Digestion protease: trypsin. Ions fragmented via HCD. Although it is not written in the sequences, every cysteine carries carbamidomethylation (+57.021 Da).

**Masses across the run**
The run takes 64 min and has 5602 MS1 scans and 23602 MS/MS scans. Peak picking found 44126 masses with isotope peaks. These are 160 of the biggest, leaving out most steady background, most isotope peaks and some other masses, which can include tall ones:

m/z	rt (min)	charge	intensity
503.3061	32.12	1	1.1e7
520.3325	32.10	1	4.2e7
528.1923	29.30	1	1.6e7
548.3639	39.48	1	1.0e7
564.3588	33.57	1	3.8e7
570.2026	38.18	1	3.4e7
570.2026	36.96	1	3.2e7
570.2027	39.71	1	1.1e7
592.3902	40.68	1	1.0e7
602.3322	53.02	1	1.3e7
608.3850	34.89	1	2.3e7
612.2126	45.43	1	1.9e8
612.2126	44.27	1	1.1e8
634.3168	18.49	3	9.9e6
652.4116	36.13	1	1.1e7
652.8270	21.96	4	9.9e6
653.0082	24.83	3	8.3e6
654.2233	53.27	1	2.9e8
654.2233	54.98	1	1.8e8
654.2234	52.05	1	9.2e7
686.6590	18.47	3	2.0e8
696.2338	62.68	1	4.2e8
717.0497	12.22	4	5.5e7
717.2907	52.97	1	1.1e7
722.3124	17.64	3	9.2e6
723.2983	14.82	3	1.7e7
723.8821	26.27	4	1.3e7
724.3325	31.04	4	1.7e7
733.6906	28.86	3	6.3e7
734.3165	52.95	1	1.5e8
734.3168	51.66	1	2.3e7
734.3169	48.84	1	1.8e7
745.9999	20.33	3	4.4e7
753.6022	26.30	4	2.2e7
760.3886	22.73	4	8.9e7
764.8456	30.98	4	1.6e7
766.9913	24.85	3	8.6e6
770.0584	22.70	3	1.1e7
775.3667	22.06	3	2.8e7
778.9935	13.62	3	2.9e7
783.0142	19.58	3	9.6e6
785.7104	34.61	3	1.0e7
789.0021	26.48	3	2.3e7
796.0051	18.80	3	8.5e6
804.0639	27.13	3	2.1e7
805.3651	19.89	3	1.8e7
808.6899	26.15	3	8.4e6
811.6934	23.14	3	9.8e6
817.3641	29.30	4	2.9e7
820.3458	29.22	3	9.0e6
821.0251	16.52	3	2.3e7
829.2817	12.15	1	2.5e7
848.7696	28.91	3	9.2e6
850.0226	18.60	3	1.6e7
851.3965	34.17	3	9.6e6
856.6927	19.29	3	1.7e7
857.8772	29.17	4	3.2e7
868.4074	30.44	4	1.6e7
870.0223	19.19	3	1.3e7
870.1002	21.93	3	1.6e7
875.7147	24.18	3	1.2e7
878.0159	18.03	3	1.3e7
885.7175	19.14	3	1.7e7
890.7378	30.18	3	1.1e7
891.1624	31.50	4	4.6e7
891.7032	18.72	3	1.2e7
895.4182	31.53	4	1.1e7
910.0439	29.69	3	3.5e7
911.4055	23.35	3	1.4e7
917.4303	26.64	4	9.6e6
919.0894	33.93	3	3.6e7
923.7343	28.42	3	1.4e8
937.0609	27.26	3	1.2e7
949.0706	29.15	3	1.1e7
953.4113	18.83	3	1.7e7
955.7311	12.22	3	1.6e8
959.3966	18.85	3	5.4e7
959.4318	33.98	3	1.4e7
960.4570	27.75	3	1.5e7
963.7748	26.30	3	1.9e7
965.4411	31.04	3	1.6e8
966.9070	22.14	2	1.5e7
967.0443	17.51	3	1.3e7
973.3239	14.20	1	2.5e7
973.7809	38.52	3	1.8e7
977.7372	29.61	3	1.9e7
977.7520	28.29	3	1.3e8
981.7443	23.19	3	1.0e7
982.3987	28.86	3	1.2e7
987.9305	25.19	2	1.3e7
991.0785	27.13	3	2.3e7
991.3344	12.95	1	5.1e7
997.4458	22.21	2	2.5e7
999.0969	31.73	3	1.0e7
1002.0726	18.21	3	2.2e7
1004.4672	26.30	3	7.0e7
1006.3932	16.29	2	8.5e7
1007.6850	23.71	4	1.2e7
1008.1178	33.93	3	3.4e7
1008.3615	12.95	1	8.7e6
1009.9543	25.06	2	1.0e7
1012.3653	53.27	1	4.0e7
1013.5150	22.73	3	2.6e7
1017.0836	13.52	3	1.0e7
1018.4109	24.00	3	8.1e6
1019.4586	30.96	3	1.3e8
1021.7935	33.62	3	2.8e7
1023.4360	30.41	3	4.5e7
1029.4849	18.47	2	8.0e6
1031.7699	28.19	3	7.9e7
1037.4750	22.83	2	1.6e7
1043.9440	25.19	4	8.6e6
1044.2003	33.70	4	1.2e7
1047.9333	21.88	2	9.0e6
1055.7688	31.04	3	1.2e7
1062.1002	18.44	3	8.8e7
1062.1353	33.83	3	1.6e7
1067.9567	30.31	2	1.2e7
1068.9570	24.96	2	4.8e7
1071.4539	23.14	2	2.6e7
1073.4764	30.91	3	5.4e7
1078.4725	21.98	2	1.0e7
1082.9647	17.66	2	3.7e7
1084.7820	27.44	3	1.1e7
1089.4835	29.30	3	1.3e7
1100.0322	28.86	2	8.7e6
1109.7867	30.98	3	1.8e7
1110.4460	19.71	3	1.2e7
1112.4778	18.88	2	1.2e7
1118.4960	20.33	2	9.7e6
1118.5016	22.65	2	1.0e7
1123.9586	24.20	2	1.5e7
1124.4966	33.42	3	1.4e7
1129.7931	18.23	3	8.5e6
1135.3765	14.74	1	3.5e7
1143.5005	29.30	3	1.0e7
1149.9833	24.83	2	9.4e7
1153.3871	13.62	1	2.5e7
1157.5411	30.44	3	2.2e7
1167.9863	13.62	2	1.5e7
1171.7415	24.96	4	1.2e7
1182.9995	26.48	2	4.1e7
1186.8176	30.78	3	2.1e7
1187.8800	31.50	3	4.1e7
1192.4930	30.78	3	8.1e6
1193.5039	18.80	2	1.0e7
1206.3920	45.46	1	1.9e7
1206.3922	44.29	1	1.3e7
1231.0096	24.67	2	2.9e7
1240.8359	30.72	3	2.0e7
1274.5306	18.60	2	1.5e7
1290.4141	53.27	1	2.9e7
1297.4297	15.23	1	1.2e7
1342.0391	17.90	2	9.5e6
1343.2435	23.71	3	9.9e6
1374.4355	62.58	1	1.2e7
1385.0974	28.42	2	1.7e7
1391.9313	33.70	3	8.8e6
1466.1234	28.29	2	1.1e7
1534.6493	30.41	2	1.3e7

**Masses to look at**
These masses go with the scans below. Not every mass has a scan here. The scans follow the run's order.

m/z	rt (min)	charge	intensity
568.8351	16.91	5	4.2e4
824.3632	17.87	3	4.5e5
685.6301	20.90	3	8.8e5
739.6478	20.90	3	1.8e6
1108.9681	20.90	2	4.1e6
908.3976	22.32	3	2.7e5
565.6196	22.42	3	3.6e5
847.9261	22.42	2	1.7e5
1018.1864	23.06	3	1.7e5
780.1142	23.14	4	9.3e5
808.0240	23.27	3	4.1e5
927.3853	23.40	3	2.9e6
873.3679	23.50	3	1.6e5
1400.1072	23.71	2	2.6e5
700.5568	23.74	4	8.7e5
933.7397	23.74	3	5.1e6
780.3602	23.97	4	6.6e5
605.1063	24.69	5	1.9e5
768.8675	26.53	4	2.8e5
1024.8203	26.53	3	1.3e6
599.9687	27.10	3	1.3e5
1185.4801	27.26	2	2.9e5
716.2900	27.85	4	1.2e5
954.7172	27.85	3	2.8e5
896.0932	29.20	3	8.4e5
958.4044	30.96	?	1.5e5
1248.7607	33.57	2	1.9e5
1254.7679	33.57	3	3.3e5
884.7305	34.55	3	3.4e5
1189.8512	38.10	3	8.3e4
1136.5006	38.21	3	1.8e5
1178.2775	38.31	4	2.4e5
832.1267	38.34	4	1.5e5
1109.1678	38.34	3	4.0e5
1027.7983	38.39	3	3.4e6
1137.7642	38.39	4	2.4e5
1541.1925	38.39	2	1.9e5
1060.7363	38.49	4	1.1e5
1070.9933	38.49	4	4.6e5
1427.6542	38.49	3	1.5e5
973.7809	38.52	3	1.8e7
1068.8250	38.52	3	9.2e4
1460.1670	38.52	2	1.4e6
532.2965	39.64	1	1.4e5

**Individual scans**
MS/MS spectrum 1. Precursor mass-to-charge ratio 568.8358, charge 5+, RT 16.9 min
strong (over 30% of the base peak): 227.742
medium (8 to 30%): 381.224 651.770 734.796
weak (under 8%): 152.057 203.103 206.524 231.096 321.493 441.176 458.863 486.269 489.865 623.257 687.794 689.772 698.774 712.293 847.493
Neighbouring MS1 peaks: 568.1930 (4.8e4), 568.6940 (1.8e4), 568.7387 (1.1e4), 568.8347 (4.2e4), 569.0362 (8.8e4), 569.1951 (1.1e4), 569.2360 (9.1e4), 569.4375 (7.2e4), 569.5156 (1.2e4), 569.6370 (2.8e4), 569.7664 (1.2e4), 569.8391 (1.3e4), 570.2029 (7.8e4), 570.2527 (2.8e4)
Peak annotations:
381.224 y3 +PHK
623.257 y12^2+
651.770 y13^2+ +G
231.096 b2 +TE
698.774 b17^2+
689.772 b17-H2O^2+
203.103 a2
Best candidate: TENAGDQHGGGGGGGSGAAGGGGGENYDDPHK
How sure: tentative

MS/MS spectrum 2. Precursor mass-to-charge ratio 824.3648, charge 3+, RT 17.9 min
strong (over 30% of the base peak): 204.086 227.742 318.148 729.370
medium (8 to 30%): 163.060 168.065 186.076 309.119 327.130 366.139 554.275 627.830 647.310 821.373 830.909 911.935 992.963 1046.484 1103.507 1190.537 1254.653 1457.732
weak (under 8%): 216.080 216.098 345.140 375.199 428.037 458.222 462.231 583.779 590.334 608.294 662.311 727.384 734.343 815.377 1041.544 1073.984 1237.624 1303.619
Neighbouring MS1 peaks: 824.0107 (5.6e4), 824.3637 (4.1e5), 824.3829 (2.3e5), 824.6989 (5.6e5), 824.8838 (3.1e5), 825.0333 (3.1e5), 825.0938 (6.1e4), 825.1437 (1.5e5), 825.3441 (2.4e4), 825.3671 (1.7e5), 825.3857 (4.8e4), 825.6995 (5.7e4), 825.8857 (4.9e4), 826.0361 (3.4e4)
Peak annotations:
590.334 y5
727.384 y6 +H
1041.544 y9 +NSL
168.065 oxonium HexNAc-2H2O
186.076 oxonium HexNAc-H2O
204.086 oxonium HexNAc
366.139 oxonium HexHexNAc
554.275 Y2^3+
608.294 Y3^3+
627.830 Y0^2+
662.311 Y4^3+
729.370 Y1^2+
830.909 Y2^2+
911.935 Y3^2+
992.963 Y4^2+
1073.984 Y5^2+
1254.653 Y0
1457.732 Y1
216.098 int SQ
Best candidate: VN[Glycan:HexNAc2Hex5]NSLHSQISR
How sure: fairly confident

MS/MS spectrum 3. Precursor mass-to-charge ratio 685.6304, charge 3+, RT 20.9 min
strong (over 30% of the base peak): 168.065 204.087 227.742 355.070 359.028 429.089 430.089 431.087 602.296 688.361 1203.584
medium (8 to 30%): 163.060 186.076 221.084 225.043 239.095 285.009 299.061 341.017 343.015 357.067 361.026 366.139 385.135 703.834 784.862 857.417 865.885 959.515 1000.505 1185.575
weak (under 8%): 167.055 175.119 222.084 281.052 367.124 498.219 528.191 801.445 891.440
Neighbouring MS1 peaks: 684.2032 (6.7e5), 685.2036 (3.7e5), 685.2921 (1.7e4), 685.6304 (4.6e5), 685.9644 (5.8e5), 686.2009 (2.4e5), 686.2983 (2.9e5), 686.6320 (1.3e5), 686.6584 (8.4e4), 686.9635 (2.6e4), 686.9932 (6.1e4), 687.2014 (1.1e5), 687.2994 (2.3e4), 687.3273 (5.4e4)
Peak annotations: nothing assigned
Best candidate: no peptide assigned

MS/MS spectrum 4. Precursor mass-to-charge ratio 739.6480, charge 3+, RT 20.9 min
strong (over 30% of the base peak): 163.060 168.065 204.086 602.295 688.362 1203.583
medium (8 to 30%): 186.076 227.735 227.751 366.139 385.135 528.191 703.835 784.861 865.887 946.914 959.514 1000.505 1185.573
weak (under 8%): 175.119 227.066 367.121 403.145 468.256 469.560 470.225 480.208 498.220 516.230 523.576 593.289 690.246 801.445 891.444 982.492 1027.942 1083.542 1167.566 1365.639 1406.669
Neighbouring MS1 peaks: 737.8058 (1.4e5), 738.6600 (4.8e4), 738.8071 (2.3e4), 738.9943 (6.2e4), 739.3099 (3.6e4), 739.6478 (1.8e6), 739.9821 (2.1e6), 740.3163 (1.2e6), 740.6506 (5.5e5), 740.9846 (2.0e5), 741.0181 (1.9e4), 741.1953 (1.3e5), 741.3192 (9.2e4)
Peak annotations:
175.119 y1 +R
403.145 b4
516.230 b5 +L
468.256 y4-NH3
227.066 b2-H2O
385.135 b4-H2O
498.220 b5-H2O
168.065 oxonium HexNAc-2H2O
186.076 oxonium HexNAc-H2O
204.086 oxonium HexNAc
366.139 oxonium HexHexNAc
469.560 Y2^3+
523.576 Y3^3+
528.191 oxonium Hex2HexNAc
602.295 Y1^2+
703.835 Y2^2+
784.861 Y3^2+
865.887 Y4^2+
946.914 Y5^2+
1000.505 Y0
1203.583 Y1
1406.669 Y2
Best candidate: EDGTLPVN[Glycan:HexNAc2Hex5]R
How sure: fairly confident

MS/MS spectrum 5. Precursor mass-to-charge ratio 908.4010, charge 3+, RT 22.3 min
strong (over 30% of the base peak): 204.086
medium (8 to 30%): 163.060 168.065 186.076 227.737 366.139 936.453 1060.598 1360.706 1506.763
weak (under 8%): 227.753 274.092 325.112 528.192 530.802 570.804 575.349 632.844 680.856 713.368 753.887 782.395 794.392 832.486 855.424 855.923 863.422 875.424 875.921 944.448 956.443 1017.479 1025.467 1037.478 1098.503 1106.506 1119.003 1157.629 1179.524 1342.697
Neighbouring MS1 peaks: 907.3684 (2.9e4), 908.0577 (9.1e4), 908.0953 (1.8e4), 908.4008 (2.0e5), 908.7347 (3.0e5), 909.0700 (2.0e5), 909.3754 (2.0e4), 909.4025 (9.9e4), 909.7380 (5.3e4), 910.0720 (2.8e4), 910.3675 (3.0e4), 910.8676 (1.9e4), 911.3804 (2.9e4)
Peak annotations:
575.349 y5
832.486 y8 +GTV
168.065 oxonium HexNAc-2H2O
186.076 oxonium HexNAc-H2O
204.086 oxonium HexNAc
366.139 oxonium HexHexNAc
528.192 oxonium Hex2HexNAc
680.856 Y1^2+
753.887 Y1+Fuc^2+
782.395 Y2^2+
855.424 Y2+Fuc^2+
863.422 Y3^2+
944.448 Y4^2+
1025.467 Y5^2+
1157.629 Y0
1360.706 Y1
1506.763 Y1+Fuc
855.923 Y2+Fuc^2+ isotope
Best candidate: NPN[Glycan:HexNAc3Hex5Fuc1]GTVTVISR
How sure: fairly confident

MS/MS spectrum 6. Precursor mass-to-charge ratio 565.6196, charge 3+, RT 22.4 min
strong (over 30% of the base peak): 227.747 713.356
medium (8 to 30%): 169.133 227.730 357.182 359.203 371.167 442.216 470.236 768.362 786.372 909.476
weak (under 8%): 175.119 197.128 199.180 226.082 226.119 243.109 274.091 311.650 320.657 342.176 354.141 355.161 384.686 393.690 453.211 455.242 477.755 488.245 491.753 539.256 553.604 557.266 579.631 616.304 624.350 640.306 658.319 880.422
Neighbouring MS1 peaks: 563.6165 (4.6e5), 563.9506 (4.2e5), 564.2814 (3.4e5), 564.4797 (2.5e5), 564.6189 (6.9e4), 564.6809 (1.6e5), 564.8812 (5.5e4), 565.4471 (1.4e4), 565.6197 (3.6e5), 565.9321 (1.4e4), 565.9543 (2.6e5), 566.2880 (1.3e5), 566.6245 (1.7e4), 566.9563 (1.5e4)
Peak annotations:
175.119 y1 +R
359.203 y3 +PS
488.245 y4 +E
616.304 y5 +Q
713.356 y6 +P
357.182 y6^2+
909.476 y8 +PV
455.242 y8^2+
243.109 b2 +QN
371.167 b3 +Q
470.236 b4 +V
557.266 b5 +S
658.319 b6 +T
786.372 b7 +Q
342.176 y3-NH3
226.082 b2-NH3
354.141 b3-NH3
453.211 b4-NH3
539.256 b5-H2O
640.306 b6-H2O
768.362 b7-H2O
169.133 int PV-CO
197.128 int PV
226.119 int QP
355.161 int PQE
Best candidate: QNQVSTQPVPQEPSR
How sure: confident

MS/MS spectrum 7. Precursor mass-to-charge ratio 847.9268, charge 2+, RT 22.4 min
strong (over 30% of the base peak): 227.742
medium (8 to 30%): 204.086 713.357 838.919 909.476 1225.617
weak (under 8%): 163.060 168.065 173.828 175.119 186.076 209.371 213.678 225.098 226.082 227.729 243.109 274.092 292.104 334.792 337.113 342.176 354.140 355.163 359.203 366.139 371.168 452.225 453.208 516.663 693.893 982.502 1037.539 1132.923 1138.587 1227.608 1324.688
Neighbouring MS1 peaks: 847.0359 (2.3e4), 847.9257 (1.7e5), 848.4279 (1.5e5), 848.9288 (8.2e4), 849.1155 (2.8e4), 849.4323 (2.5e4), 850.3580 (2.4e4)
Same neutral mass as scan 6, at another charge and at about the same time. Recurring here: that scan's b2, b3, y1, y3, y6 and y8.
Peak annotations:
175.119 y1 +R
359.203 y3 +PS
713.357 y6 +PQE
909.476 y8 +PV
1037.539 y9 +Q
1138.587 y10 +T
1225.617 y11 +S
1324.688 y12 +V
243.109 b2 +QN
371.168 b3 +Q
982.502 b9
342.176 y3-NH3
225.098 b2-H2O
226.082 b2-NH3
354.140 b3-NH3
452.225 b4-H2O
453.208 b4-NH3
838.919 precursor-H2O^2+
355.163 int PQE
Best candidate: QNQVSTQPVPQEPSR
How sure: confident

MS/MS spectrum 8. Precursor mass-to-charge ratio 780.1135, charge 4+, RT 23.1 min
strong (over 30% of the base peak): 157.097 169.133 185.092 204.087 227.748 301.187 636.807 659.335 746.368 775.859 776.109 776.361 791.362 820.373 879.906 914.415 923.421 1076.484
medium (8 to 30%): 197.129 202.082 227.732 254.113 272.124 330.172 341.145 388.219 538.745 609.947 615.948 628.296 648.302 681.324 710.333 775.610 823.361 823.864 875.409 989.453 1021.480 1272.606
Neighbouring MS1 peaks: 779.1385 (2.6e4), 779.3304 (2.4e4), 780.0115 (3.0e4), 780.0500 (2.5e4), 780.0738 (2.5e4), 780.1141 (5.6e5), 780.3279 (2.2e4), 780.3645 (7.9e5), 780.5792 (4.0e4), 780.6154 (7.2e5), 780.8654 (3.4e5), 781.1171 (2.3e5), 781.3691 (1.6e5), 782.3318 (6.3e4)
Peak annotations:
301.187 y3 +PGK
388.219 y4 +S
659.335 y7 +PSS
330.172 y7^2+
746.368 y8 +S
875.409 y9 +E
989.453 y10 +N
1076.484 y11 +S
538.745 y11^2+
1272.606 y13 +PV
636.807 y13^2+
185.092 b2 +SP
272.124 b3 +S
823.361 b17^2+
879.906 b18^2+ +I
923.421 b19^2+ +S
615.948 b19^3+
648.302 b20^3+ +P
1021.480 b21^2+ +V
681.324 b21^3+
710.333 b22^3+ +S
791.362 b24^3+ +NE
820.373 b25^3+ +S
628.296 y13-NH3^2+
254.113 b3-H2O
914.415 b19-H2O^2+
157.097 a2
775.610 precursor-H2O^4+
775.859 precursor-NH3^4+
169.133 int PV-CO
197.129 int PV
202.082 int SN
776.109 precursor-NH3^4+ isotope
776.361 precursor-NH3^4+ 2nd isotope
823.864 b17^2+ isotope
Best candidate: SPSPSSPAAVNHHSSSDISPVSNESPSSSPGK
How sure: fairly confident

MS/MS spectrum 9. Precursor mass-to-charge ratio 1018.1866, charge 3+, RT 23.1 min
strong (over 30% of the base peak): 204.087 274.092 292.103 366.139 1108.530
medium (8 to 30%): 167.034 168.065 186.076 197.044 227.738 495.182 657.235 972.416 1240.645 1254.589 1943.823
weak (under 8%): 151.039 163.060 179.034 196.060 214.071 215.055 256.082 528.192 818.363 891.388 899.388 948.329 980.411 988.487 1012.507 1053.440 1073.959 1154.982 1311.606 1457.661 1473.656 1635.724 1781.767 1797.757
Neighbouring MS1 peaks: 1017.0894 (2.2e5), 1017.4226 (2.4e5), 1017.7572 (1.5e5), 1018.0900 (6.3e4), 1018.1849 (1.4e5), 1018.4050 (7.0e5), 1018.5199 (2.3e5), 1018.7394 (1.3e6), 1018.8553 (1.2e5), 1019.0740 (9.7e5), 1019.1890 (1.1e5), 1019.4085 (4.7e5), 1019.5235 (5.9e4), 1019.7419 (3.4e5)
Peak annotations: nothing assigned
Best candidate: unidentified

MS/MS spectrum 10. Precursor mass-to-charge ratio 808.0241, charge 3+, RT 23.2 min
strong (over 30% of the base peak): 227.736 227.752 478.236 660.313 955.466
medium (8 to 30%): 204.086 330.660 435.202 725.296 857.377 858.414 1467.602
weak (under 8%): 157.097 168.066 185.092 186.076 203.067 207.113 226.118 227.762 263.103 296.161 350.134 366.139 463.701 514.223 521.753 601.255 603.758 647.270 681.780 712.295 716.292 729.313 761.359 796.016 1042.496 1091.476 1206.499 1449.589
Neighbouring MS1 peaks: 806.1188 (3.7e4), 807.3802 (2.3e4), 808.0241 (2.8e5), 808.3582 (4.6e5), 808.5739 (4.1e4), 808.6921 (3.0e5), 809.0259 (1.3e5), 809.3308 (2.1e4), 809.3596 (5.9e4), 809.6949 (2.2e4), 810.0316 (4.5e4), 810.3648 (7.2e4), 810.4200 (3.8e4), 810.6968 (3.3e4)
Peak annotations:
435.202 y3 +CQK
660.313 y5 +PQ
330.660 y5^2+
761.359 y6 +T
858.414 y7 +P
955.466 y8 +P
478.236 y8^2+
1042.496 y9 +S
521.753 y9^2+
185.092 b2 +SP
514.223 b5 +SQN
601.255 b6 +S
729.313 b7 +Q
857.377 b8 +Q
1091.476 b10 +SF
1206.499 b11 +D
1467.602 b14 +SSS
712.295 b7-NH3
1449.589 b14-H2O
157.097 a2
203.067 int DS
226.118 int PQ
263.103 int FD
296.161 int PPT
350.134 int SFD
Best candidate: SPSQNSQQSFDSSSPPTPQCQK
How sure: confident

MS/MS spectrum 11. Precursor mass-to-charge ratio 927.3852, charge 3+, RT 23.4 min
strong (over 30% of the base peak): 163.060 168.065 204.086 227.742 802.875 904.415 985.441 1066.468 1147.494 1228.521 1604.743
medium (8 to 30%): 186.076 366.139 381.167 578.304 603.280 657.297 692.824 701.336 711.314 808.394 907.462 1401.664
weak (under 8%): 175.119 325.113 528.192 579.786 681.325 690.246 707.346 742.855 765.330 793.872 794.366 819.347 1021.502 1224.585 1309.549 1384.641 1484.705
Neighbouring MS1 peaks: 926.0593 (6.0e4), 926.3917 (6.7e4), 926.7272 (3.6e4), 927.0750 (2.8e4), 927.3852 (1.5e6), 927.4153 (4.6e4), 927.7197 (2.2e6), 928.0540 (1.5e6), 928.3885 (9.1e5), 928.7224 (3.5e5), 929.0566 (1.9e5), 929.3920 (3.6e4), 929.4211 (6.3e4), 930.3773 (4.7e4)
Peak annotations:
175.119 y1 +R
578.304 y4 +FQQ
707.346 y5 +E
808.394 y6 +T
907.462 y7 +V
1021.502 y8 +N
579.786 y9^2+ +H
381.167 b3 +WGH
168.065 oxonium HexNAc-2H2O
186.076 oxonium HexNAc-H2O
204.086 oxonium HexNAc
366.139 oxonium HexHexNAc
528.192 oxonium Hex2HexNAc
603.280 Y2^3+
657.297 Y3^3+
701.336 Y0^2+
711.314 Y4^3+
765.330 Y5^3+
802.875 Y1^2+
904.415 Y2^2+
985.441 Y3^2+
1066.468 Y4^2+
1147.494 Y5^2+
1401.664 Y0
1604.743 Y1
Best candidate: WGHNVTEFQQR plus an N-glycan near 1378 Da; its composition is open
How sure: fairly confident

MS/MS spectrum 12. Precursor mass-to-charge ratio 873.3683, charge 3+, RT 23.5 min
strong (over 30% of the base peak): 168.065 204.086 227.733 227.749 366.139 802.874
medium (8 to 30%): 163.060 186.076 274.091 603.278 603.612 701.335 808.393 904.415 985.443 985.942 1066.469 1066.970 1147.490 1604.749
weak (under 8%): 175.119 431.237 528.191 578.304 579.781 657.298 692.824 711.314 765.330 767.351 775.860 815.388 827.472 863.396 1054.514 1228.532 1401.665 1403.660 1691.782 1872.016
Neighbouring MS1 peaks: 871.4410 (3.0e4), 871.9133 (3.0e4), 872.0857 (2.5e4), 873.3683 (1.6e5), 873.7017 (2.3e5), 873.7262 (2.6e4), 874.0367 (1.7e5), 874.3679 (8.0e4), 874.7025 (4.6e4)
Peak annotations:
175.119 y1 +R
431.237 y3 +QQ
578.304 y4 +F
808.393 y6 +TE
579.781 y9^2+ +HNV
168.065 oxonium HexNAc-2H2O
186.076 oxonium HexNAc-H2O
204.086 oxonium HexNAc
366.139 oxonium HexHexNAc
528.191 oxonium Hex2HexNAc
603.278 Y2^3+
657.298 Y3^3+
701.335 Y0^2+
711.314 Y4^3+
765.330 Y5^3+
802.874 Y1^2+
904.415 Y2^2+
985.443 Y3^2+
1066.469 Y4^2+
1147.490 Y5^2+
1401.665 Y0
1604.749 Y1
603.612 Y2^3+ isotope
1066.970 Y4^2+ isotope
Best candidate: WGHN[Glycan:HexNAc2Hex5]VTEFQQR
How sure: fairly confident

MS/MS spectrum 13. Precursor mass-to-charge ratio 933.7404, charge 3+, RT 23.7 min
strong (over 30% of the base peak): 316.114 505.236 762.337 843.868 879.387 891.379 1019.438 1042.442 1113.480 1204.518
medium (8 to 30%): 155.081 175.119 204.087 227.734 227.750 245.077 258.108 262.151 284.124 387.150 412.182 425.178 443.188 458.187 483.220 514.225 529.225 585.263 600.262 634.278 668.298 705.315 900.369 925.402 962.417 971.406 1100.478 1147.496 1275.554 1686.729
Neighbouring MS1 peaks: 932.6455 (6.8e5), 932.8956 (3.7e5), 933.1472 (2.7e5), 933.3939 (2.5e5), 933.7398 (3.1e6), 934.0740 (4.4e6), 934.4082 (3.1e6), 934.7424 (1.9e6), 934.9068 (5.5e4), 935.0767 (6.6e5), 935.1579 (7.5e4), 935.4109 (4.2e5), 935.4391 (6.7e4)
Peak annotations:
175.119 y1 +R
262.151 y2 +S
505.236 y5 +GGE
634.278 y6 +E
705.315 y7 +A
762.337 y8 +G
891.379 y9 +E
962.417 y10 +A
1019.438 y11 +G
1147.496 y13 +GA
1204.518 y14 +G
1275.554 y15 +A
1686.729 y19
843.868 y19^2+
879.387 y20^2+ +A
1100.478 y26^2+
245.077 b2 +DE
316.114 b3 +A
387.150 b4 +A
458.187 b5 +A
529.225 b6 +A
600.262 b7 +A
900.369 b11
971.406 b12 +A
1042.442 b13 +A
1113.480 b14 +A
155.081 int PG
258.108 int EQ
284.124 int PGE
412.182 int PGEQ
483.220 int PGEQA
Best candidate: DEAAAAAGGDAAAAPGEQAGGAGAEGAEGGESR
How sure: confident

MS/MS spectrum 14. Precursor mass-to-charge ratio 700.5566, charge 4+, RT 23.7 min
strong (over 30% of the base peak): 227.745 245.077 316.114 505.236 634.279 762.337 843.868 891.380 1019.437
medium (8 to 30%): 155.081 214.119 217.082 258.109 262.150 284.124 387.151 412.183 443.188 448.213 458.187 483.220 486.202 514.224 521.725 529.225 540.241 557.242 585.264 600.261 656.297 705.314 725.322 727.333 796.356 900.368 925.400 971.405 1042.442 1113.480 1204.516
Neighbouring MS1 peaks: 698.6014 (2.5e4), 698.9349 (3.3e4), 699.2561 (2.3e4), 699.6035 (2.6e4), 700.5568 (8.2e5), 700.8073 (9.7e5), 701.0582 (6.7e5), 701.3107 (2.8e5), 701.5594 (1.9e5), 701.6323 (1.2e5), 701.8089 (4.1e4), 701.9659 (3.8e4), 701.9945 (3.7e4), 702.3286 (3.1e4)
Same neutral mass as scan 13, at another charge and at about the same time. The peaks in common include scan 13's y5, y6, y7, y8, y9, y11, y14 and y19^2+.
Peak annotations:
262.150 y2 +SR
448.213 y4 +GE
505.236 y5 +G
634.279 y6 +E
705.314 y7 +A
762.337 y8 +G
891.380 y9 +E
1019.437 y11 +GA
1204.516 y14 +GGA
843.868 y19^2+
245.077 b2 +DE
316.114 b3 +A
387.151 b4 +A
458.187 b5 +A
529.225 b6 +A
600.261 b7 +A
900.368 b11
971.405 b12 +A
1042.442 b13 +A
1113.480 b14 +A
217.082 a2
155.081 int PG
214.119 int AAA
258.109 int EQ
284.124 int PGE
412.183 int PGEQ
483.220 int PGEQA
540.241 int PGEQAG
Best candidate: DEAAAAAGGDAAAAPGEQAGGAGAEGAEGGESR
How sure: confident

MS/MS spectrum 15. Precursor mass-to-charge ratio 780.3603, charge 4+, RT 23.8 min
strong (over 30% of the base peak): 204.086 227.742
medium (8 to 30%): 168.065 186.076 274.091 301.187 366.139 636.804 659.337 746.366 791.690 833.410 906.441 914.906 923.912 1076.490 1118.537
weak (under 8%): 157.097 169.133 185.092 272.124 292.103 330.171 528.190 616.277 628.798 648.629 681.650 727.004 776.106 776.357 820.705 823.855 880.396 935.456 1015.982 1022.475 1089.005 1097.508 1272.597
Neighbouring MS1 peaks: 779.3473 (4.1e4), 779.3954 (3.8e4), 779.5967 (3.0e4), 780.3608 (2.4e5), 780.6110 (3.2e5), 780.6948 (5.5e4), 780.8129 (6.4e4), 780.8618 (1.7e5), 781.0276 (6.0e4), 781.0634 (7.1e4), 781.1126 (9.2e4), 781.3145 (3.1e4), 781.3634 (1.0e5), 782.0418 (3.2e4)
Against scan 8, the neutral mass is about 0.99 Da heavier. The peaks in common include scan 8's b3, y3, y7, y7^2+, y8, y11, y13 and y13^2+. Moved by the same mass, divided by the ion's charge: scan 8's b17^2+ to 823.855, b18^2+ to 880.396, b19^2+ to 923.912, b19^3+ to 616.277, b20^3+ to 648.629.
Peak annotations:
301.187 y3 +PGK
659.337 y7
330.171 y7^2+
746.366 y8 +S
1076.490 y11 +SNE
1272.597 y13 +PV
636.804 y13^2+
185.092 b2 +SP
272.124 b3 +S
823.855 b17^2+
880.396 b18^2+ +I
923.912 b19^2+ +S
616.277 b19^3+
648.629 b20^3+ +P
681.650 b21^3+ +V
791.690 b24^3+ +SNE
820.705 b25^3+ +S
914.906 b19-H2O^2+
157.097 a2
776.106 precursor-NH3^4+
776.357 precursor-NH3^4+ isotope
Best candidate: SPSPSSPAAVN[Deamidated]HHSSSDISPVSNESPSSSPGK
How sure: leaning

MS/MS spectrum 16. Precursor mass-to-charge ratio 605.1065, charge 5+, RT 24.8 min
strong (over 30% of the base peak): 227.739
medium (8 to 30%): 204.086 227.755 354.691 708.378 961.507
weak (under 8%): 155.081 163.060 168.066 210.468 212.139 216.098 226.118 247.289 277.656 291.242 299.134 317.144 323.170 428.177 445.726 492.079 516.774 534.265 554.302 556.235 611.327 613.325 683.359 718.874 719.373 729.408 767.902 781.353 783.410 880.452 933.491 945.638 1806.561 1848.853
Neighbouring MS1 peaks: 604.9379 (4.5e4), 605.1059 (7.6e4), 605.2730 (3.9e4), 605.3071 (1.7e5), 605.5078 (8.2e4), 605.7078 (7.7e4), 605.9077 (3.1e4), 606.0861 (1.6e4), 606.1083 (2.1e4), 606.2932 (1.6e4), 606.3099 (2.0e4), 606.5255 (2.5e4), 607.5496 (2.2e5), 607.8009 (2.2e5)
Peak annotations:
554.302 y5
277.656 y5^2+
611.327 y6 +G
708.378 y7 +P
354.691 y7^2+
933.491 y9 +PQ
428.177 b4
556.235 b5 +Q
781.353 b8 +PAG
226.118 int PAG
299.134 int TSQ-H2O
317.144 int TSQ
323.170 int PPQ
534.265 int PPPQGG
Best candidate: [Gln->pyro-Glu]-QTSQQPAGPPAQQRPPPQGGPPQPGPGPQR
How sure: tentative

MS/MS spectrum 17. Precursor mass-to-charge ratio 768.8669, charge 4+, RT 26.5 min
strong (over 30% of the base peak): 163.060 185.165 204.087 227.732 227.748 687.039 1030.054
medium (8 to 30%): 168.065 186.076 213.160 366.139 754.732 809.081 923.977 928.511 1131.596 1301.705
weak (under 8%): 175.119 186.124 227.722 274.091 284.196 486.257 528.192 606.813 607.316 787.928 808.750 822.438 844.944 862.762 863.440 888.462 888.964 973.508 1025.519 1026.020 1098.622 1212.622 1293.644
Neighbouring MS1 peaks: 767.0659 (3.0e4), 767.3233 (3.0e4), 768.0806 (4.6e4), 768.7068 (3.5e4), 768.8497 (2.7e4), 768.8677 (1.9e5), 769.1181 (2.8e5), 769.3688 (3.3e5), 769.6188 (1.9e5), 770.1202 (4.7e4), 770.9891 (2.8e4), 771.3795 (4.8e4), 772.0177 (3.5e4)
Peak annotations:
175.119 y1 +R
1098.622 y10
822.438 y16^2+
213.160 b2 +IV
284.196 b3 +A
486.257 b5 +SD
185.165 a2
168.065 oxonium HexNAc-2H2O
186.076 oxonium HexNAc-H2O
204.087 oxonium HexNAc
366.139 oxonium HexHexNAc
528.192 oxonium Hex2HexNAc
606.813 Y3^4+
687.039 Y1^3+
754.732 Y2^3+
808.750 Y3^3+
862.762 Y4^3+
928.511 Y0^2+
1030.054 Y1^2+
1131.596 Y2^2+
1212.622 Y3^2+
1293.644 Y4^2+
186.124 int GK
809.081 Y3^3+ isotope
Best candidate: IVASDSGKPSLN[Glycan:HexNAc2Hex5]QTALVR
How sure: fairly confident

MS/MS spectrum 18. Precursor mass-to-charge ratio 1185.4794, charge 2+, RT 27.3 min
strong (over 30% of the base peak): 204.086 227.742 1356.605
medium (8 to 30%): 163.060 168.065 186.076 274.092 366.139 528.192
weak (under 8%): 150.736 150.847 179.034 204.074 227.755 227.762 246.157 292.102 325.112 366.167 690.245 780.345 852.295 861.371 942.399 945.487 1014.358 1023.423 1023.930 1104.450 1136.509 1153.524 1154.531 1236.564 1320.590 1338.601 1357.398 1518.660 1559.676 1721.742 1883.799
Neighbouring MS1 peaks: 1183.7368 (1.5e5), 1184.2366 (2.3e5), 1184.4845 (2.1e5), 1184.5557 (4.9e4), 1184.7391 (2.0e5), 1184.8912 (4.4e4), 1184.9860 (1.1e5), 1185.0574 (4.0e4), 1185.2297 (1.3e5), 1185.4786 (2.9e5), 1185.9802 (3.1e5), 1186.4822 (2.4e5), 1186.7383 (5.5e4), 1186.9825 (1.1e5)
Peak annotations: nothing assigned
Best candidate: unidentified

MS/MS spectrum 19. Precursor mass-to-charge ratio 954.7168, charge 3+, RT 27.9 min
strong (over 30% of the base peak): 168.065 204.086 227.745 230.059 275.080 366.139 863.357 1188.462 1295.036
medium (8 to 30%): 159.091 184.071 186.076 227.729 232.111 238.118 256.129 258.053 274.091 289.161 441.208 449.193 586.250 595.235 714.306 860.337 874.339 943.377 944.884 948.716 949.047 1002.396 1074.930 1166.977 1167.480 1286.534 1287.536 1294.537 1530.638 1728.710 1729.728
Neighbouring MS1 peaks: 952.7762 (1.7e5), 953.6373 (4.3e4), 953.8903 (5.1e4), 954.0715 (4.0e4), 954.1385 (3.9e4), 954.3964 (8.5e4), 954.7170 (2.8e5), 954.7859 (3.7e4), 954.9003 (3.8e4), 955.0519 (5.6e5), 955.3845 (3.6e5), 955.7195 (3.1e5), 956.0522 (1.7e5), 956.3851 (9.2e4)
Peak annotations:
289.161 y3 +GGR
449.193 y4 +C
586.250 y5 +H
714.306 y6 +Q
874.339 y7 +C
1002.396 y8 +Q
1188.462 y10 +GE
1287.536 y11 +V
1530.638 y13 +GW
1728.710 y15 +PT
944.884 y16^2+ +C
1166.977 y20^2+
1294.537 y23^2+ +PGT
863.357 y23^3+
275.080 b2 +CN
258.053 b2-NH3
948.716 precursor-H2O^3+
949.047 precursor-NH3^3+
238.118 int PGT-H2O
256.129 int PGT
441.208 int PGTGQ
159.091 immonium W
1167.480 y20^2+ isotope
1295.036 y23^2+ isotope
1729.728 y15 isotope
Best candidate: CNPGTGQCVCPTGWVGEQCQHCGGR
How sure: confident

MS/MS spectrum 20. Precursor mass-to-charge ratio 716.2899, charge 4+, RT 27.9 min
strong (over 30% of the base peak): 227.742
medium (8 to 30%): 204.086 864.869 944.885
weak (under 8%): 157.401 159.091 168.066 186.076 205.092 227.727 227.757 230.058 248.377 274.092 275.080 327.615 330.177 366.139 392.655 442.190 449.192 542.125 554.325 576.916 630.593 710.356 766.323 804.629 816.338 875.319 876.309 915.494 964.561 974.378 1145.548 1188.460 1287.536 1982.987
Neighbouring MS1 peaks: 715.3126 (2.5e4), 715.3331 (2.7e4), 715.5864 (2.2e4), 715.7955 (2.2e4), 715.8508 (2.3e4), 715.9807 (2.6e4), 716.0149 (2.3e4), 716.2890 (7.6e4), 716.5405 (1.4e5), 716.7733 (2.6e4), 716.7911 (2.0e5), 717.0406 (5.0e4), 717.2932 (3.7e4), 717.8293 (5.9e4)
The same neutral mass as scan 19, at another charge and at about the same time. Shared peaks include that scan's b2, y4, y10, y11 and y16^2+.
Peak annotations:
449.192 y4
1188.460 y10
1287.536 y11 +V
816.338 y14^2+ +TGW
864.869 y15^2+ +P
576.916 y15^3+
944.885 y16^2+ +C
275.080 b2 +CN
875.319 b8
974.378 b9 +V
159.091 immonium W
Best candidate: CNPGTGQCVCPTGWVGEQCQHCGGR
How sure: fairly confident

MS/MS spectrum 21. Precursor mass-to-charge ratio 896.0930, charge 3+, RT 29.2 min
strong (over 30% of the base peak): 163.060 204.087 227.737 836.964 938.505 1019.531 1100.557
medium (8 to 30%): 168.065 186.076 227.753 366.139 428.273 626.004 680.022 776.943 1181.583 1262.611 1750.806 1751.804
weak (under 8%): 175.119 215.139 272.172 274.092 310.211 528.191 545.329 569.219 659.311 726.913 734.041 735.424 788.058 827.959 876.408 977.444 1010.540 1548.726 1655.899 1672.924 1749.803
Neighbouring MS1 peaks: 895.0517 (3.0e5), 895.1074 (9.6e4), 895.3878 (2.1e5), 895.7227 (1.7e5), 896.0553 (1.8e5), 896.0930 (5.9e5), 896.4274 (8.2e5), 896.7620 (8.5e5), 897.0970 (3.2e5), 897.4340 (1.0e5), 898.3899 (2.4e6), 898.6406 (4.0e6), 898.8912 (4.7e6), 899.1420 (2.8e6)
Peak annotations:
175.119 y1 +R
272.172 y2 +P
428.273 y3 +R
215.139 b2 +LT
310.211 b3-H2O
168.065 oxonium HexNAc-2H2O
186.076 oxonium HexNAc-H2O
204.087 oxonium HexNAc
366.139 oxonium HexHexNAc
528.191 oxonium Hex2HexNAc
626.004 Y2^3+
680.022 Y3^3+
734.041 Y4^3+
735.424 Y0^2+
788.058 Y5^3+
836.964 Y1^2+
938.505 Y2^2+
1019.531 Y3^2+
1100.557 Y4^2+
1181.583 Y5^2+
1672.924 Y1
Best candidate: LTIVNSSVLDRPR carrying about 1216 Da of N-glycan of unsettled composition
How sure: fairly confident

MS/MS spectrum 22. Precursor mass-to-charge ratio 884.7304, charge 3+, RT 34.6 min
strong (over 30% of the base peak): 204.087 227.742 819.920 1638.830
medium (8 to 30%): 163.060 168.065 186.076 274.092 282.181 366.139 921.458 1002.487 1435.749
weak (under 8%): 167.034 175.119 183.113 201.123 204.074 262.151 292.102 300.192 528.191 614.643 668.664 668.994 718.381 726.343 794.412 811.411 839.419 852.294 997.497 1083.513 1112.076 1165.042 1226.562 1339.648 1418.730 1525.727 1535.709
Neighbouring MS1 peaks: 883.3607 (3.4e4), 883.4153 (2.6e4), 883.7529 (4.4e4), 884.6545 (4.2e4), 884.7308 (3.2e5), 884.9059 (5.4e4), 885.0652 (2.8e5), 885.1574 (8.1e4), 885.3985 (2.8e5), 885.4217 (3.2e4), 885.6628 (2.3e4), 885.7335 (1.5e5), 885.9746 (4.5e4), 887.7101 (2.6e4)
Peak annotations:
175.119 y1 +R
262.151 y2 +S
794.412 y7
201.123 b2 +IS
300.192 b3 +V
183.113 b2-H2O
282.181 b3-H2O
168.065 oxonium HexNAc-2H2O
186.076 oxonium HexNAc-H2O
204.087 oxonium HexNAc
366.139 oxonium HexHexNAc
528.191 oxonium Hex2HexNAc
614.643 Y2^3+
668.664 Y3^3+
718.381 Y0^2+
819.920 Y1^2+
921.458 Y2^2+
1002.487 Y3^2+
1083.513 Y4^2+
1435.749 Y0
1638.830 Y1
668.994 Y3^3+ isotope
Best candidate: ISVLNDGTLNFSR carrying about 1216 Da of N-glycan of unsettled composition
How sure: fairly confident

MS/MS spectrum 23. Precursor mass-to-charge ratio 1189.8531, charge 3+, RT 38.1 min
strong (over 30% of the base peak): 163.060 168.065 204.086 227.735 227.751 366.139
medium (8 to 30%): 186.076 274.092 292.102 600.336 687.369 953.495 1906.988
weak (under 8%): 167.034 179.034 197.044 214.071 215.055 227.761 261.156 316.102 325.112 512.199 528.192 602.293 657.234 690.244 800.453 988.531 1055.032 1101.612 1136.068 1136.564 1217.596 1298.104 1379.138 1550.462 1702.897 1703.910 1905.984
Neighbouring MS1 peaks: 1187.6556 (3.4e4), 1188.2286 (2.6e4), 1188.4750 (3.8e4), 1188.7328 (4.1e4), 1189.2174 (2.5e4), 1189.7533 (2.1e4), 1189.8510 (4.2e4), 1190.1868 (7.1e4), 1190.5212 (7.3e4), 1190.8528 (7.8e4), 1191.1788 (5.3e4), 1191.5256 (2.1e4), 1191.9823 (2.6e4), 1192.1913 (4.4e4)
Peak annotations:
261.156 y3 +GGK
600.336 y6 +PEL
687.369 y7 +S
800.453 y8 +L
988.531 y10 +ST
1101.612 y11 +L
602.293 b5
168.065 oxonium HexNAc-2H2O
186.076 oxonium HexNAc-H2O
204.086 oxonium HexNAc
366.139 oxonium HexHexNAc
528.192 oxonium Hex2HexNAc
953.495 Y1^2+
1055.032 Y2^2+
1136.068 Y3^2+
1298.104 Y5^2+
1702.897 Y0
1905.984 Y1
1136.564 Y3^2+ isotope
1703.910 Y0 isotope
1906.988 Y1 isotope
Best candidate: NCTLLLSTLSPELGGK plus an N-glycan near 1865 Da; its composition is open
How sure: fairly confident

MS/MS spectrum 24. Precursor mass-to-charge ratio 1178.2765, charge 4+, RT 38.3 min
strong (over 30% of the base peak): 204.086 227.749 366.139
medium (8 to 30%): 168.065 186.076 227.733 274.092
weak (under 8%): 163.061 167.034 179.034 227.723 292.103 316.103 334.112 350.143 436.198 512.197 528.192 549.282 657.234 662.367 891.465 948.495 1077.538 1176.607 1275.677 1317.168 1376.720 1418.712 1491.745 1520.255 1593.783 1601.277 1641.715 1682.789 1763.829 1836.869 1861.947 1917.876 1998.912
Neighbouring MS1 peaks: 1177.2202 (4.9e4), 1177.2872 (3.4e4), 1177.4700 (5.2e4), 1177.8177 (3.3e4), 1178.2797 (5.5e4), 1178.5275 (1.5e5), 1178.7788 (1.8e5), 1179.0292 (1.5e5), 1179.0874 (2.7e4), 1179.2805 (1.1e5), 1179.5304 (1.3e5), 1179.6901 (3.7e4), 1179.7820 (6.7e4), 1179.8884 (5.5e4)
Peak annotations:
436.198 y3 +TCR
549.282 y4 +L
662.367 y5 +I
891.465 y8 +GTA
948.495 y9 +G
1077.538 y10 +E
1176.607 y11 +V
1275.677 y12 +V
1376.720 y13 +T
168.065 oxonium HexNAc-2H2O
186.076 oxonium HexNAc-H2O
204.086 oxonium HexNAc
366.139 oxonium HexHexNAc
512.197 oxonium HexHexNAcFuc
528.192 oxonium Hex2HexNAc
1317.168 Y0^2+
1418.712 Y1^2+
1491.745 Y1+Fuc^2+
1520.255 Y2^2+
1601.277 Y3^2+
Best candidate: GSQGQFPLTQNVTVVEGGTAILTCR plus an N-glycan near 2077 Da; its composition is open
How sure: fairly confident

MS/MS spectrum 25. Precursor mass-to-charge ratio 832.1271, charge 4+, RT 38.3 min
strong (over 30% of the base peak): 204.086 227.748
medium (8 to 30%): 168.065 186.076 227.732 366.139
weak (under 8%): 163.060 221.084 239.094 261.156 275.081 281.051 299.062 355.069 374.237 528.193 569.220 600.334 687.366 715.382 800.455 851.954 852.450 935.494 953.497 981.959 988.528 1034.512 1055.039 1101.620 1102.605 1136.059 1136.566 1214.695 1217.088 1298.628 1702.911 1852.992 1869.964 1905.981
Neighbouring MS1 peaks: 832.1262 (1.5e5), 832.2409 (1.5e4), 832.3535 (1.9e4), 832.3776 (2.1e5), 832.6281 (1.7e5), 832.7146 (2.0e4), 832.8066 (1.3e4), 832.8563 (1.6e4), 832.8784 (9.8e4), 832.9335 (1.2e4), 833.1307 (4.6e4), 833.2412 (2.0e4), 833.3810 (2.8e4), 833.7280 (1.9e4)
Peak annotations:
261.156 y3 +GGK
374.237 y4 +L
600.334 y6 +PE
687.366 y7 +S
800.455 y8 +L
988.528 y10 +ST
1101.620 y11 +L
1214.695 y12 +L
275.081 b2 +NC
715.382 b6
168.065 oxonium HexNAc-2H2O
186.076 oxonium HexNAc-H2O
204.086 oxonium HexNAc
366.139 oxonium HexHexNAc
528.193 oxonium Hex2HexNAc
851.954 Y0^2+
953.497 Y1^2+
1055.039 Y2^2+
1136.059 Y3^2+
1217.088 Y4^2+
1702.911 Y0
1905.981 Y1
852.450 Y0^2+ isotope
1136.566 Y3^2+ isotope
Best candidate: N[Glycan:HexNAc4Hex5]CTLLLSTLSPELGGK
How sure: fairly confident

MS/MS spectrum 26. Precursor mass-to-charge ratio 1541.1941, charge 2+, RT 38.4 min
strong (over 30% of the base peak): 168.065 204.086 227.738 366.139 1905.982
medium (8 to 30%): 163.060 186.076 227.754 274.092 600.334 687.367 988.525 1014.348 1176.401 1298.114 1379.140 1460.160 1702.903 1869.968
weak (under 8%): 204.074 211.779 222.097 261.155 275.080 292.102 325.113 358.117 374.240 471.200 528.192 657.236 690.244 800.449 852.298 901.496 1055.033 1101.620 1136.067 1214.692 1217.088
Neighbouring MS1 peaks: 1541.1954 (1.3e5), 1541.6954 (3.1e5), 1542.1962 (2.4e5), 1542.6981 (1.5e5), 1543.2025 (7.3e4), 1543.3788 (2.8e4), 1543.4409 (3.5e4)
Peak annotations:
261.155 y3 +GGK
374.240 y4 +L
600.334 y6 +PE
687.367 y7 +S
800.449 y8 +L
901.496 y9 +T
988.525 y10 +S
1101.620 y11 +L
1214.692 y12 +L
275.080 b2 +NC
358.117 b3-H2O
471.200 b4-H2O
168.065 oxonium HexNAc-2H2O
186.076 oxonium HexNAc-H2O
204.086 oxonium HexNAc
366.139 oxonium HexHexNAc
528.192 oxonium Hex2HexNAc
1055.033 Y2^2+
1136.067 Y3^2+
1217.088 Y4^2+
1298.114 Y5^2+
1702.903 Y0
1905.982 Y1
Best candidate: NCTLLLSTLSPELGGK plus an N-glycan near 1378 Da; its composition is open
How sure: fairly confident

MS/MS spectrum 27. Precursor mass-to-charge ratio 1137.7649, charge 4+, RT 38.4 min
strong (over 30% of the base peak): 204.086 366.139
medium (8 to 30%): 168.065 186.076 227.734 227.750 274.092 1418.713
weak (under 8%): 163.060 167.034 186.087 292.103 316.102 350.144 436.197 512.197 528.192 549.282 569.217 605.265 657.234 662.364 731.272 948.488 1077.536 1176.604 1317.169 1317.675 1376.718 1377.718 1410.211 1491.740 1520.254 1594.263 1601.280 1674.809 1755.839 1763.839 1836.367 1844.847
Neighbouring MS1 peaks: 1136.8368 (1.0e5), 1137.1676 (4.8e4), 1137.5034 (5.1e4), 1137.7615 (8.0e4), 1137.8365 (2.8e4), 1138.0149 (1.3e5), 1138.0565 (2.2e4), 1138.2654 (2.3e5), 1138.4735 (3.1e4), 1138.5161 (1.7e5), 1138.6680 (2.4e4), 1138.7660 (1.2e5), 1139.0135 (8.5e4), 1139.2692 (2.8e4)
Peak annotations:
436.197 y3 +TCR
549.282 y4 +L
662.364 y5 +I
948.488 y9
1077.536 y10 +E
1176.604 y11 +V
1376.718 y13 +TV
605.265 b6
168.065 oxonium HexNAc-2H2O
186.076 oxonium HexNAc-H2O
204.086 oxonium HexNAc
366.139 oxonium HexHexNAc
512.197 oxonium HexHexNAcFuc
528.192 oxonium Hex2HexNAc
1317.169 Y0^2+
1418.713 Y1^2+
1491.740 Y1+Fuc^2+
1520.254 Y2^2+
1601.280 Y3^2+
186.087 int QG
1317.675 Y0^2+ isotope
1377.718 y13 isotope
Best candidate: GSQGQFPLTQNVTVVEGGTAILTCR with an N-glycan of about 1915 Da, composition not settled
How sure: fairly confident

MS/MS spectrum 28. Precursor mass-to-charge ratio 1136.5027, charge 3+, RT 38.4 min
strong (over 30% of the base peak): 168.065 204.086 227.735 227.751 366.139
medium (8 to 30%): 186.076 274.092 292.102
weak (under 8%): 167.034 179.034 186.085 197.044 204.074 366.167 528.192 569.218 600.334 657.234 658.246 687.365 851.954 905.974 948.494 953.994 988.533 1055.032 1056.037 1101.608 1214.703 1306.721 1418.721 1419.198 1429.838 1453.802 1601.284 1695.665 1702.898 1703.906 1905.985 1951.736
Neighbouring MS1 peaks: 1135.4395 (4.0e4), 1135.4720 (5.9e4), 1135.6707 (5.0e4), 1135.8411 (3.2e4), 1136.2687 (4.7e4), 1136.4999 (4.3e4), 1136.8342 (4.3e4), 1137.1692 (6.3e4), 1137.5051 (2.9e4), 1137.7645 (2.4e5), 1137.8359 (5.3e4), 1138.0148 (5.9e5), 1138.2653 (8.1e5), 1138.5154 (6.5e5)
Peak annotations:
600.334 y6
687.365 y7 +S
988.533 y10 +STL
1101.608 y11 +L
1214.703 y12 +L
168.065 oxonium HexNAc-2H2O
186.076 oxonium HexNAc-H2O
204.086 oxonium HexNAc
366.139 oxonium HexHexNAc
528.192 oxonium Hex2HexNAc
851.954 Y0^2+
1055.032 Y2^2+
1702.898 Y0
1905.985 Y1
1703.906 Y0 isotope
Best candidate: NCTLLLSTLSPELGGK carrying about 1703 Da of N-glycan of unsettled composition, taking the precursor as the M+2 isotope peak
How sure: fairly confident

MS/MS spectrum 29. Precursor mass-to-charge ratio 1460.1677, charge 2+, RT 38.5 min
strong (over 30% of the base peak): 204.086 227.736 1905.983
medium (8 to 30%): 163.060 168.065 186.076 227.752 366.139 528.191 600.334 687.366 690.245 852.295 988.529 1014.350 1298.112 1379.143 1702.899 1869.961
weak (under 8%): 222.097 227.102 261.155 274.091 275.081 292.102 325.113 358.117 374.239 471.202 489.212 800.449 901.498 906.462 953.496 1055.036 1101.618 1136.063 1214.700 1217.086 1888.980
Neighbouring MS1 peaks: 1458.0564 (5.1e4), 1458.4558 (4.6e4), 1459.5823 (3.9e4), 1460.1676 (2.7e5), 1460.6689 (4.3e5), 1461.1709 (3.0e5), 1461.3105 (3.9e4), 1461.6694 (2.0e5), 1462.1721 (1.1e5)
Peak annotations:
261.155 y3 +GGK
374.239 y4 +L
600.334 y6 +PE
687.366 y7 +S
800.449 y8 +L
901.498 y9 +T
988.529 y10 +S
1101.618 y11 +L
1214.700 y12 +L
275.081 b2 +NC
489.212 b4 +TL
358.117 b3-H2O
471.202 b4-H2O
168.065 oxonium HexNAc-2H2O
186.076 oxonium HexNAc-H2O
204.086 oxonium HexNAc
366.139 oxonium HexHexNAc
528.191 oxonium Hex2HexNAc
953.496 Y1^2+
1055.036 Y2^2+
1136.063 Y3^2+
1217.086 Y4^2+
1298.112 Y5^2+
1702.899 Y0
1905.983 Y1
227.102 int PE
Best candidate: NCTLLLSTLSPELGGK carrying about 1216 Da of N-glycan of unsettled composition
How sure: fairly confident

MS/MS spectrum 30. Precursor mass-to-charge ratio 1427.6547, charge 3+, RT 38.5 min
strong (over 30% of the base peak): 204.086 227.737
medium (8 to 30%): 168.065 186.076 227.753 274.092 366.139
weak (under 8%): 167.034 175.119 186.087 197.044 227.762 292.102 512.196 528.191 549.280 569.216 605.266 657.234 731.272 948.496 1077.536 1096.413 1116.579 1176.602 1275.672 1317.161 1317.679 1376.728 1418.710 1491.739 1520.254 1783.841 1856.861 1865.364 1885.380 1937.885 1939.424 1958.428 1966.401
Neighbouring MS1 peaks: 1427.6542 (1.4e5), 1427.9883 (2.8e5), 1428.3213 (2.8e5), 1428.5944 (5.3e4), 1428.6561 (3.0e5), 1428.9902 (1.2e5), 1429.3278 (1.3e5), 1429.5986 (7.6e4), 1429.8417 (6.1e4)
Peak annotations:
175.119 y1 +R
549.280 y4 +LTC
948.496 y9
1077.536 y10 +E
1176.602 y11 +V
1275.672 y12 +V
1376.728 y13 +T
605.266 b6
168.065 oxonium HexNAc-2H2O
186.076 oxonium HexNAc-H2O
204.086 oxonium HexNAc
366.139 oxonium HexHexNAc
512.196 oxonium HexHexNAcFuc
528.191 oxonium Hex2HexNAc
1317.161 Y0^2+
1418.710 Y1^2+
1491.739 Y1+Fuc^2+
1520.254 Y2^2+
186.087 int QG
Best candidate: GSQGQFPLTQNVTVVEGGTAILTCR, glycosylated (about 1648 Da of glycan, composition uncertain)
How sure: fairly confident

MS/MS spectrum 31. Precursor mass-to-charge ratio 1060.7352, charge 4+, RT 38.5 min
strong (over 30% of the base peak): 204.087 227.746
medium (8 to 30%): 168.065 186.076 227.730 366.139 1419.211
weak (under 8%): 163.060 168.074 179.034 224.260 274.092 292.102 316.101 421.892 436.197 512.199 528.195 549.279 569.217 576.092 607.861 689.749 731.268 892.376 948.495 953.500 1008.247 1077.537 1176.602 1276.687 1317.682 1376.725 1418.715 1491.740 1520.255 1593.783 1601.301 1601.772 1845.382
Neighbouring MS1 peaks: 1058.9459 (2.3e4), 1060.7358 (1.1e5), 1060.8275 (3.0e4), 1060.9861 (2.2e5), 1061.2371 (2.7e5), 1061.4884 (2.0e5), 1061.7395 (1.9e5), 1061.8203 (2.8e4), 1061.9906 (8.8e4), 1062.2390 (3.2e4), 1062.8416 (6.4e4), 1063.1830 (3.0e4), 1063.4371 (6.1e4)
Peak annotations:
436.197 y3 +TCR
549.279 y4 +L
948.495 y9
1077.537 y10 +E
1176.602 y11 +V
1376.725 y13 +TV
168.065 oxonium HexNAc-2H2O
186.076 oxonium HexNAc-H2O
204.087 oxonium HexNAc
366.139 oxonium HexHexNAc
512.199 oxonium HexHexNAcFuc
528.195 oxonium Hex2HexNAc
1418.715 Y1^2+
1491.740 Y1+Fuc^2+
1520.255 Y2^2+
1419.211 Y1^2+ isotope
Best candidate: GSQGQFPLTQNVTVVEGGTAILTCR, glycosylated (about 1607 Da of glycan, composition uncertain)
How sure: fairly confident

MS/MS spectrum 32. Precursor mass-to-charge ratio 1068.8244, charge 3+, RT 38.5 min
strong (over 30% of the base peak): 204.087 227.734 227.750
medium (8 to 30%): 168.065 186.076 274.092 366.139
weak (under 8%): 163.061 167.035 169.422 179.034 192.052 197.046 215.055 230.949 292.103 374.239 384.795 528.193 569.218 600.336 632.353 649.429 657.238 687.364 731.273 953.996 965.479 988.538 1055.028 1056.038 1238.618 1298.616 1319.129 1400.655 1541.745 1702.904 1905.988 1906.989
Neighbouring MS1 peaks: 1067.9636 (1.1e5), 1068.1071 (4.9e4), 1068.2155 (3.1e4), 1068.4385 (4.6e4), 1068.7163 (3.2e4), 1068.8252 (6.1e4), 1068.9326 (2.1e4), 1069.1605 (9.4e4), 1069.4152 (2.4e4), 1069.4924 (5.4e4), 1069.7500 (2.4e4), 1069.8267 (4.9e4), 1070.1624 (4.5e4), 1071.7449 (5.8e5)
Peak annotations:
374.239 y4
600.336 y6 +PE
687.364 y7 +S
988.538 y10 +STL
168.065 oxonium HexNAc-2H2O
186.076 oxonium HexNAc-H2O
204.087 oxonium HexNAc
366.139 oxonium HexHexNAc
528.193 oxonium Hex2HexNAc
1055.028 Y2^2+
1702.904 Y0
1905.988 Y1
1906.989 Y1 isotope
Best candidate: NCTLLLSTLSPELGGK carrying about 1502 Da of N-glycan of unsettled composition
How sure: fairly confident

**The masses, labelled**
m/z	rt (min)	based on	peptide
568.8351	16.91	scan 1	TENAGDQHGGGGGGGSGAAGGGGGENYDDPHK (uncertain)
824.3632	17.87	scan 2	VN[Glycan:HexNAc2Hex5]NSLHSQISR
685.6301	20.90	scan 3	unknown
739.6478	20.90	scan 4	EDGTLPVN[Glycan:HexNAc2Hex5]R
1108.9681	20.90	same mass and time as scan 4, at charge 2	EDGTLPVN[Glycan:HexNAc2Hex5]R
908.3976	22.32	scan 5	NPN[Glycan:HexNAc3Hex5Fuc1]GTVTVISR
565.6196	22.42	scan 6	QNQVSTQPVPQEPSR
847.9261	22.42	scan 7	QNQVSTQPVPQEPSR
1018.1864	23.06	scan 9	unknown
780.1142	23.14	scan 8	SPSPSSPAAVNHHSSSDISPVSNESPSSSPGK
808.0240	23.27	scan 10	SPSQNSQQSFDSSSPPTPQCQK
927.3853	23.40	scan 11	WGHNVTEFQQR, glycosylated (about 1378 Da of glycan, composition uncertain)
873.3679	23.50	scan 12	WGHN[Glycan:HexNAc2Hex5]VTEFQQR
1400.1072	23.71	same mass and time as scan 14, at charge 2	DEAAAAAGGDAAAAPGEQAGGAGAEGAEGGESR
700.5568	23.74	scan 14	DEAAAAAGGDAAAAPGEQAGGAGAEGAEGGESR
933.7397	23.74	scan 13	DEAAAAAGGDAAAAPGEQAGGAGAEGAEGGESR
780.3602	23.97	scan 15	SPSPSSPAAVN[Deamidated]HHSSSDISPVSNESPSSSPGK (uncertain)
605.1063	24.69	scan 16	[Gln->pyro-Glu]-QTSQQPAGPPAQQRPPPQGGPPQPGPGPQR (uncertain)
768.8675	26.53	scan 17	IVASDSGKPSLN[Glycan:HexNAc2Hex5]QTALVR
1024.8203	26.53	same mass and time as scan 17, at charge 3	IVASDSGKPSLN[Glycan:HexNAc2Hex5]QTALVR
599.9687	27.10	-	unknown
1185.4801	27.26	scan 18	unknown
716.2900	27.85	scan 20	CNPGTGQCVCPTGWVGEQCQHCGGR
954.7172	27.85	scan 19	CNPGTGQCVCPTGWVGEQCQHCGGR
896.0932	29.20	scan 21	LTIVNSSVLDRPR plus an N-glycan near 1216 Da; its composition is open
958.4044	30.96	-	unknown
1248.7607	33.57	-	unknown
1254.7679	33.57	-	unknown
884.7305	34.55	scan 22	ISVLNDGTLNFSR, glycosylated (about 1216 Da of glycan, composition uncertain)
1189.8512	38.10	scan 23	NCTLLLSTLSPELGGK plus an N-glycan near 1865 Da; its composition is open
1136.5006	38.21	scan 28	NCTLLLSTLSPELGGK with an N-glycan of about 1703 Da, composition not settled, taking the precursor as the M+2 isotope peak
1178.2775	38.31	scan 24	GSQGQFPLTQNVTVVEGGTAILTCR, glycosylated (about 2077 Da of glycan, composition uncertain)
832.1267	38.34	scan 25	N[Glycan:HexNAc4Hex5]CTLLLSTLSPELGGK
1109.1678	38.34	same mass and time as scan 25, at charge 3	N[Glycan:HexNAc4Hex5]CTLLLSTLSPELGGK
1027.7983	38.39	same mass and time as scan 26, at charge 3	NCTLLLSTLSPELGGK carrying about 1378 Da of N-glycan of unsettled composition
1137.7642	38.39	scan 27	GSQGQFPLTQNVTVVEGGTAILTCR carrying about 1915 Da of N-glycan of unsettled composition
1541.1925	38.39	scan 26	NCTLLLSTLSPELGGK, glycosylated (about 1378 Da of glycan, composition uncertain)
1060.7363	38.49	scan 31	GSQGQFPLTQNVTVVEGGTAILTCR carrying about 1607 Da of N-glycan of unsettled composition
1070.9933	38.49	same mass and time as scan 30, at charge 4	GSQGQFPLTQNVTVVEGGTAILTCR with an N-glycan of about 1648 Da, composition not settled
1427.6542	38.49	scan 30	GSQGQFPLTQNVTVVEGGTAILTCR plus an N-glycan near 1648 Da; its composition is open
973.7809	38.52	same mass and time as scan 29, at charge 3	NCTLLLSTLSPELGGK, glycosylated (about 1216 Da of glycan, composition uncertain)
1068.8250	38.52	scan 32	NCTLLLSTLSPELGGK plus an N-glycan near 1502 Da; its composition is open
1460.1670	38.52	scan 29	NCTLLLSTLSPELGGK carrying about 1216 Da of N-glycan of unsettled composition
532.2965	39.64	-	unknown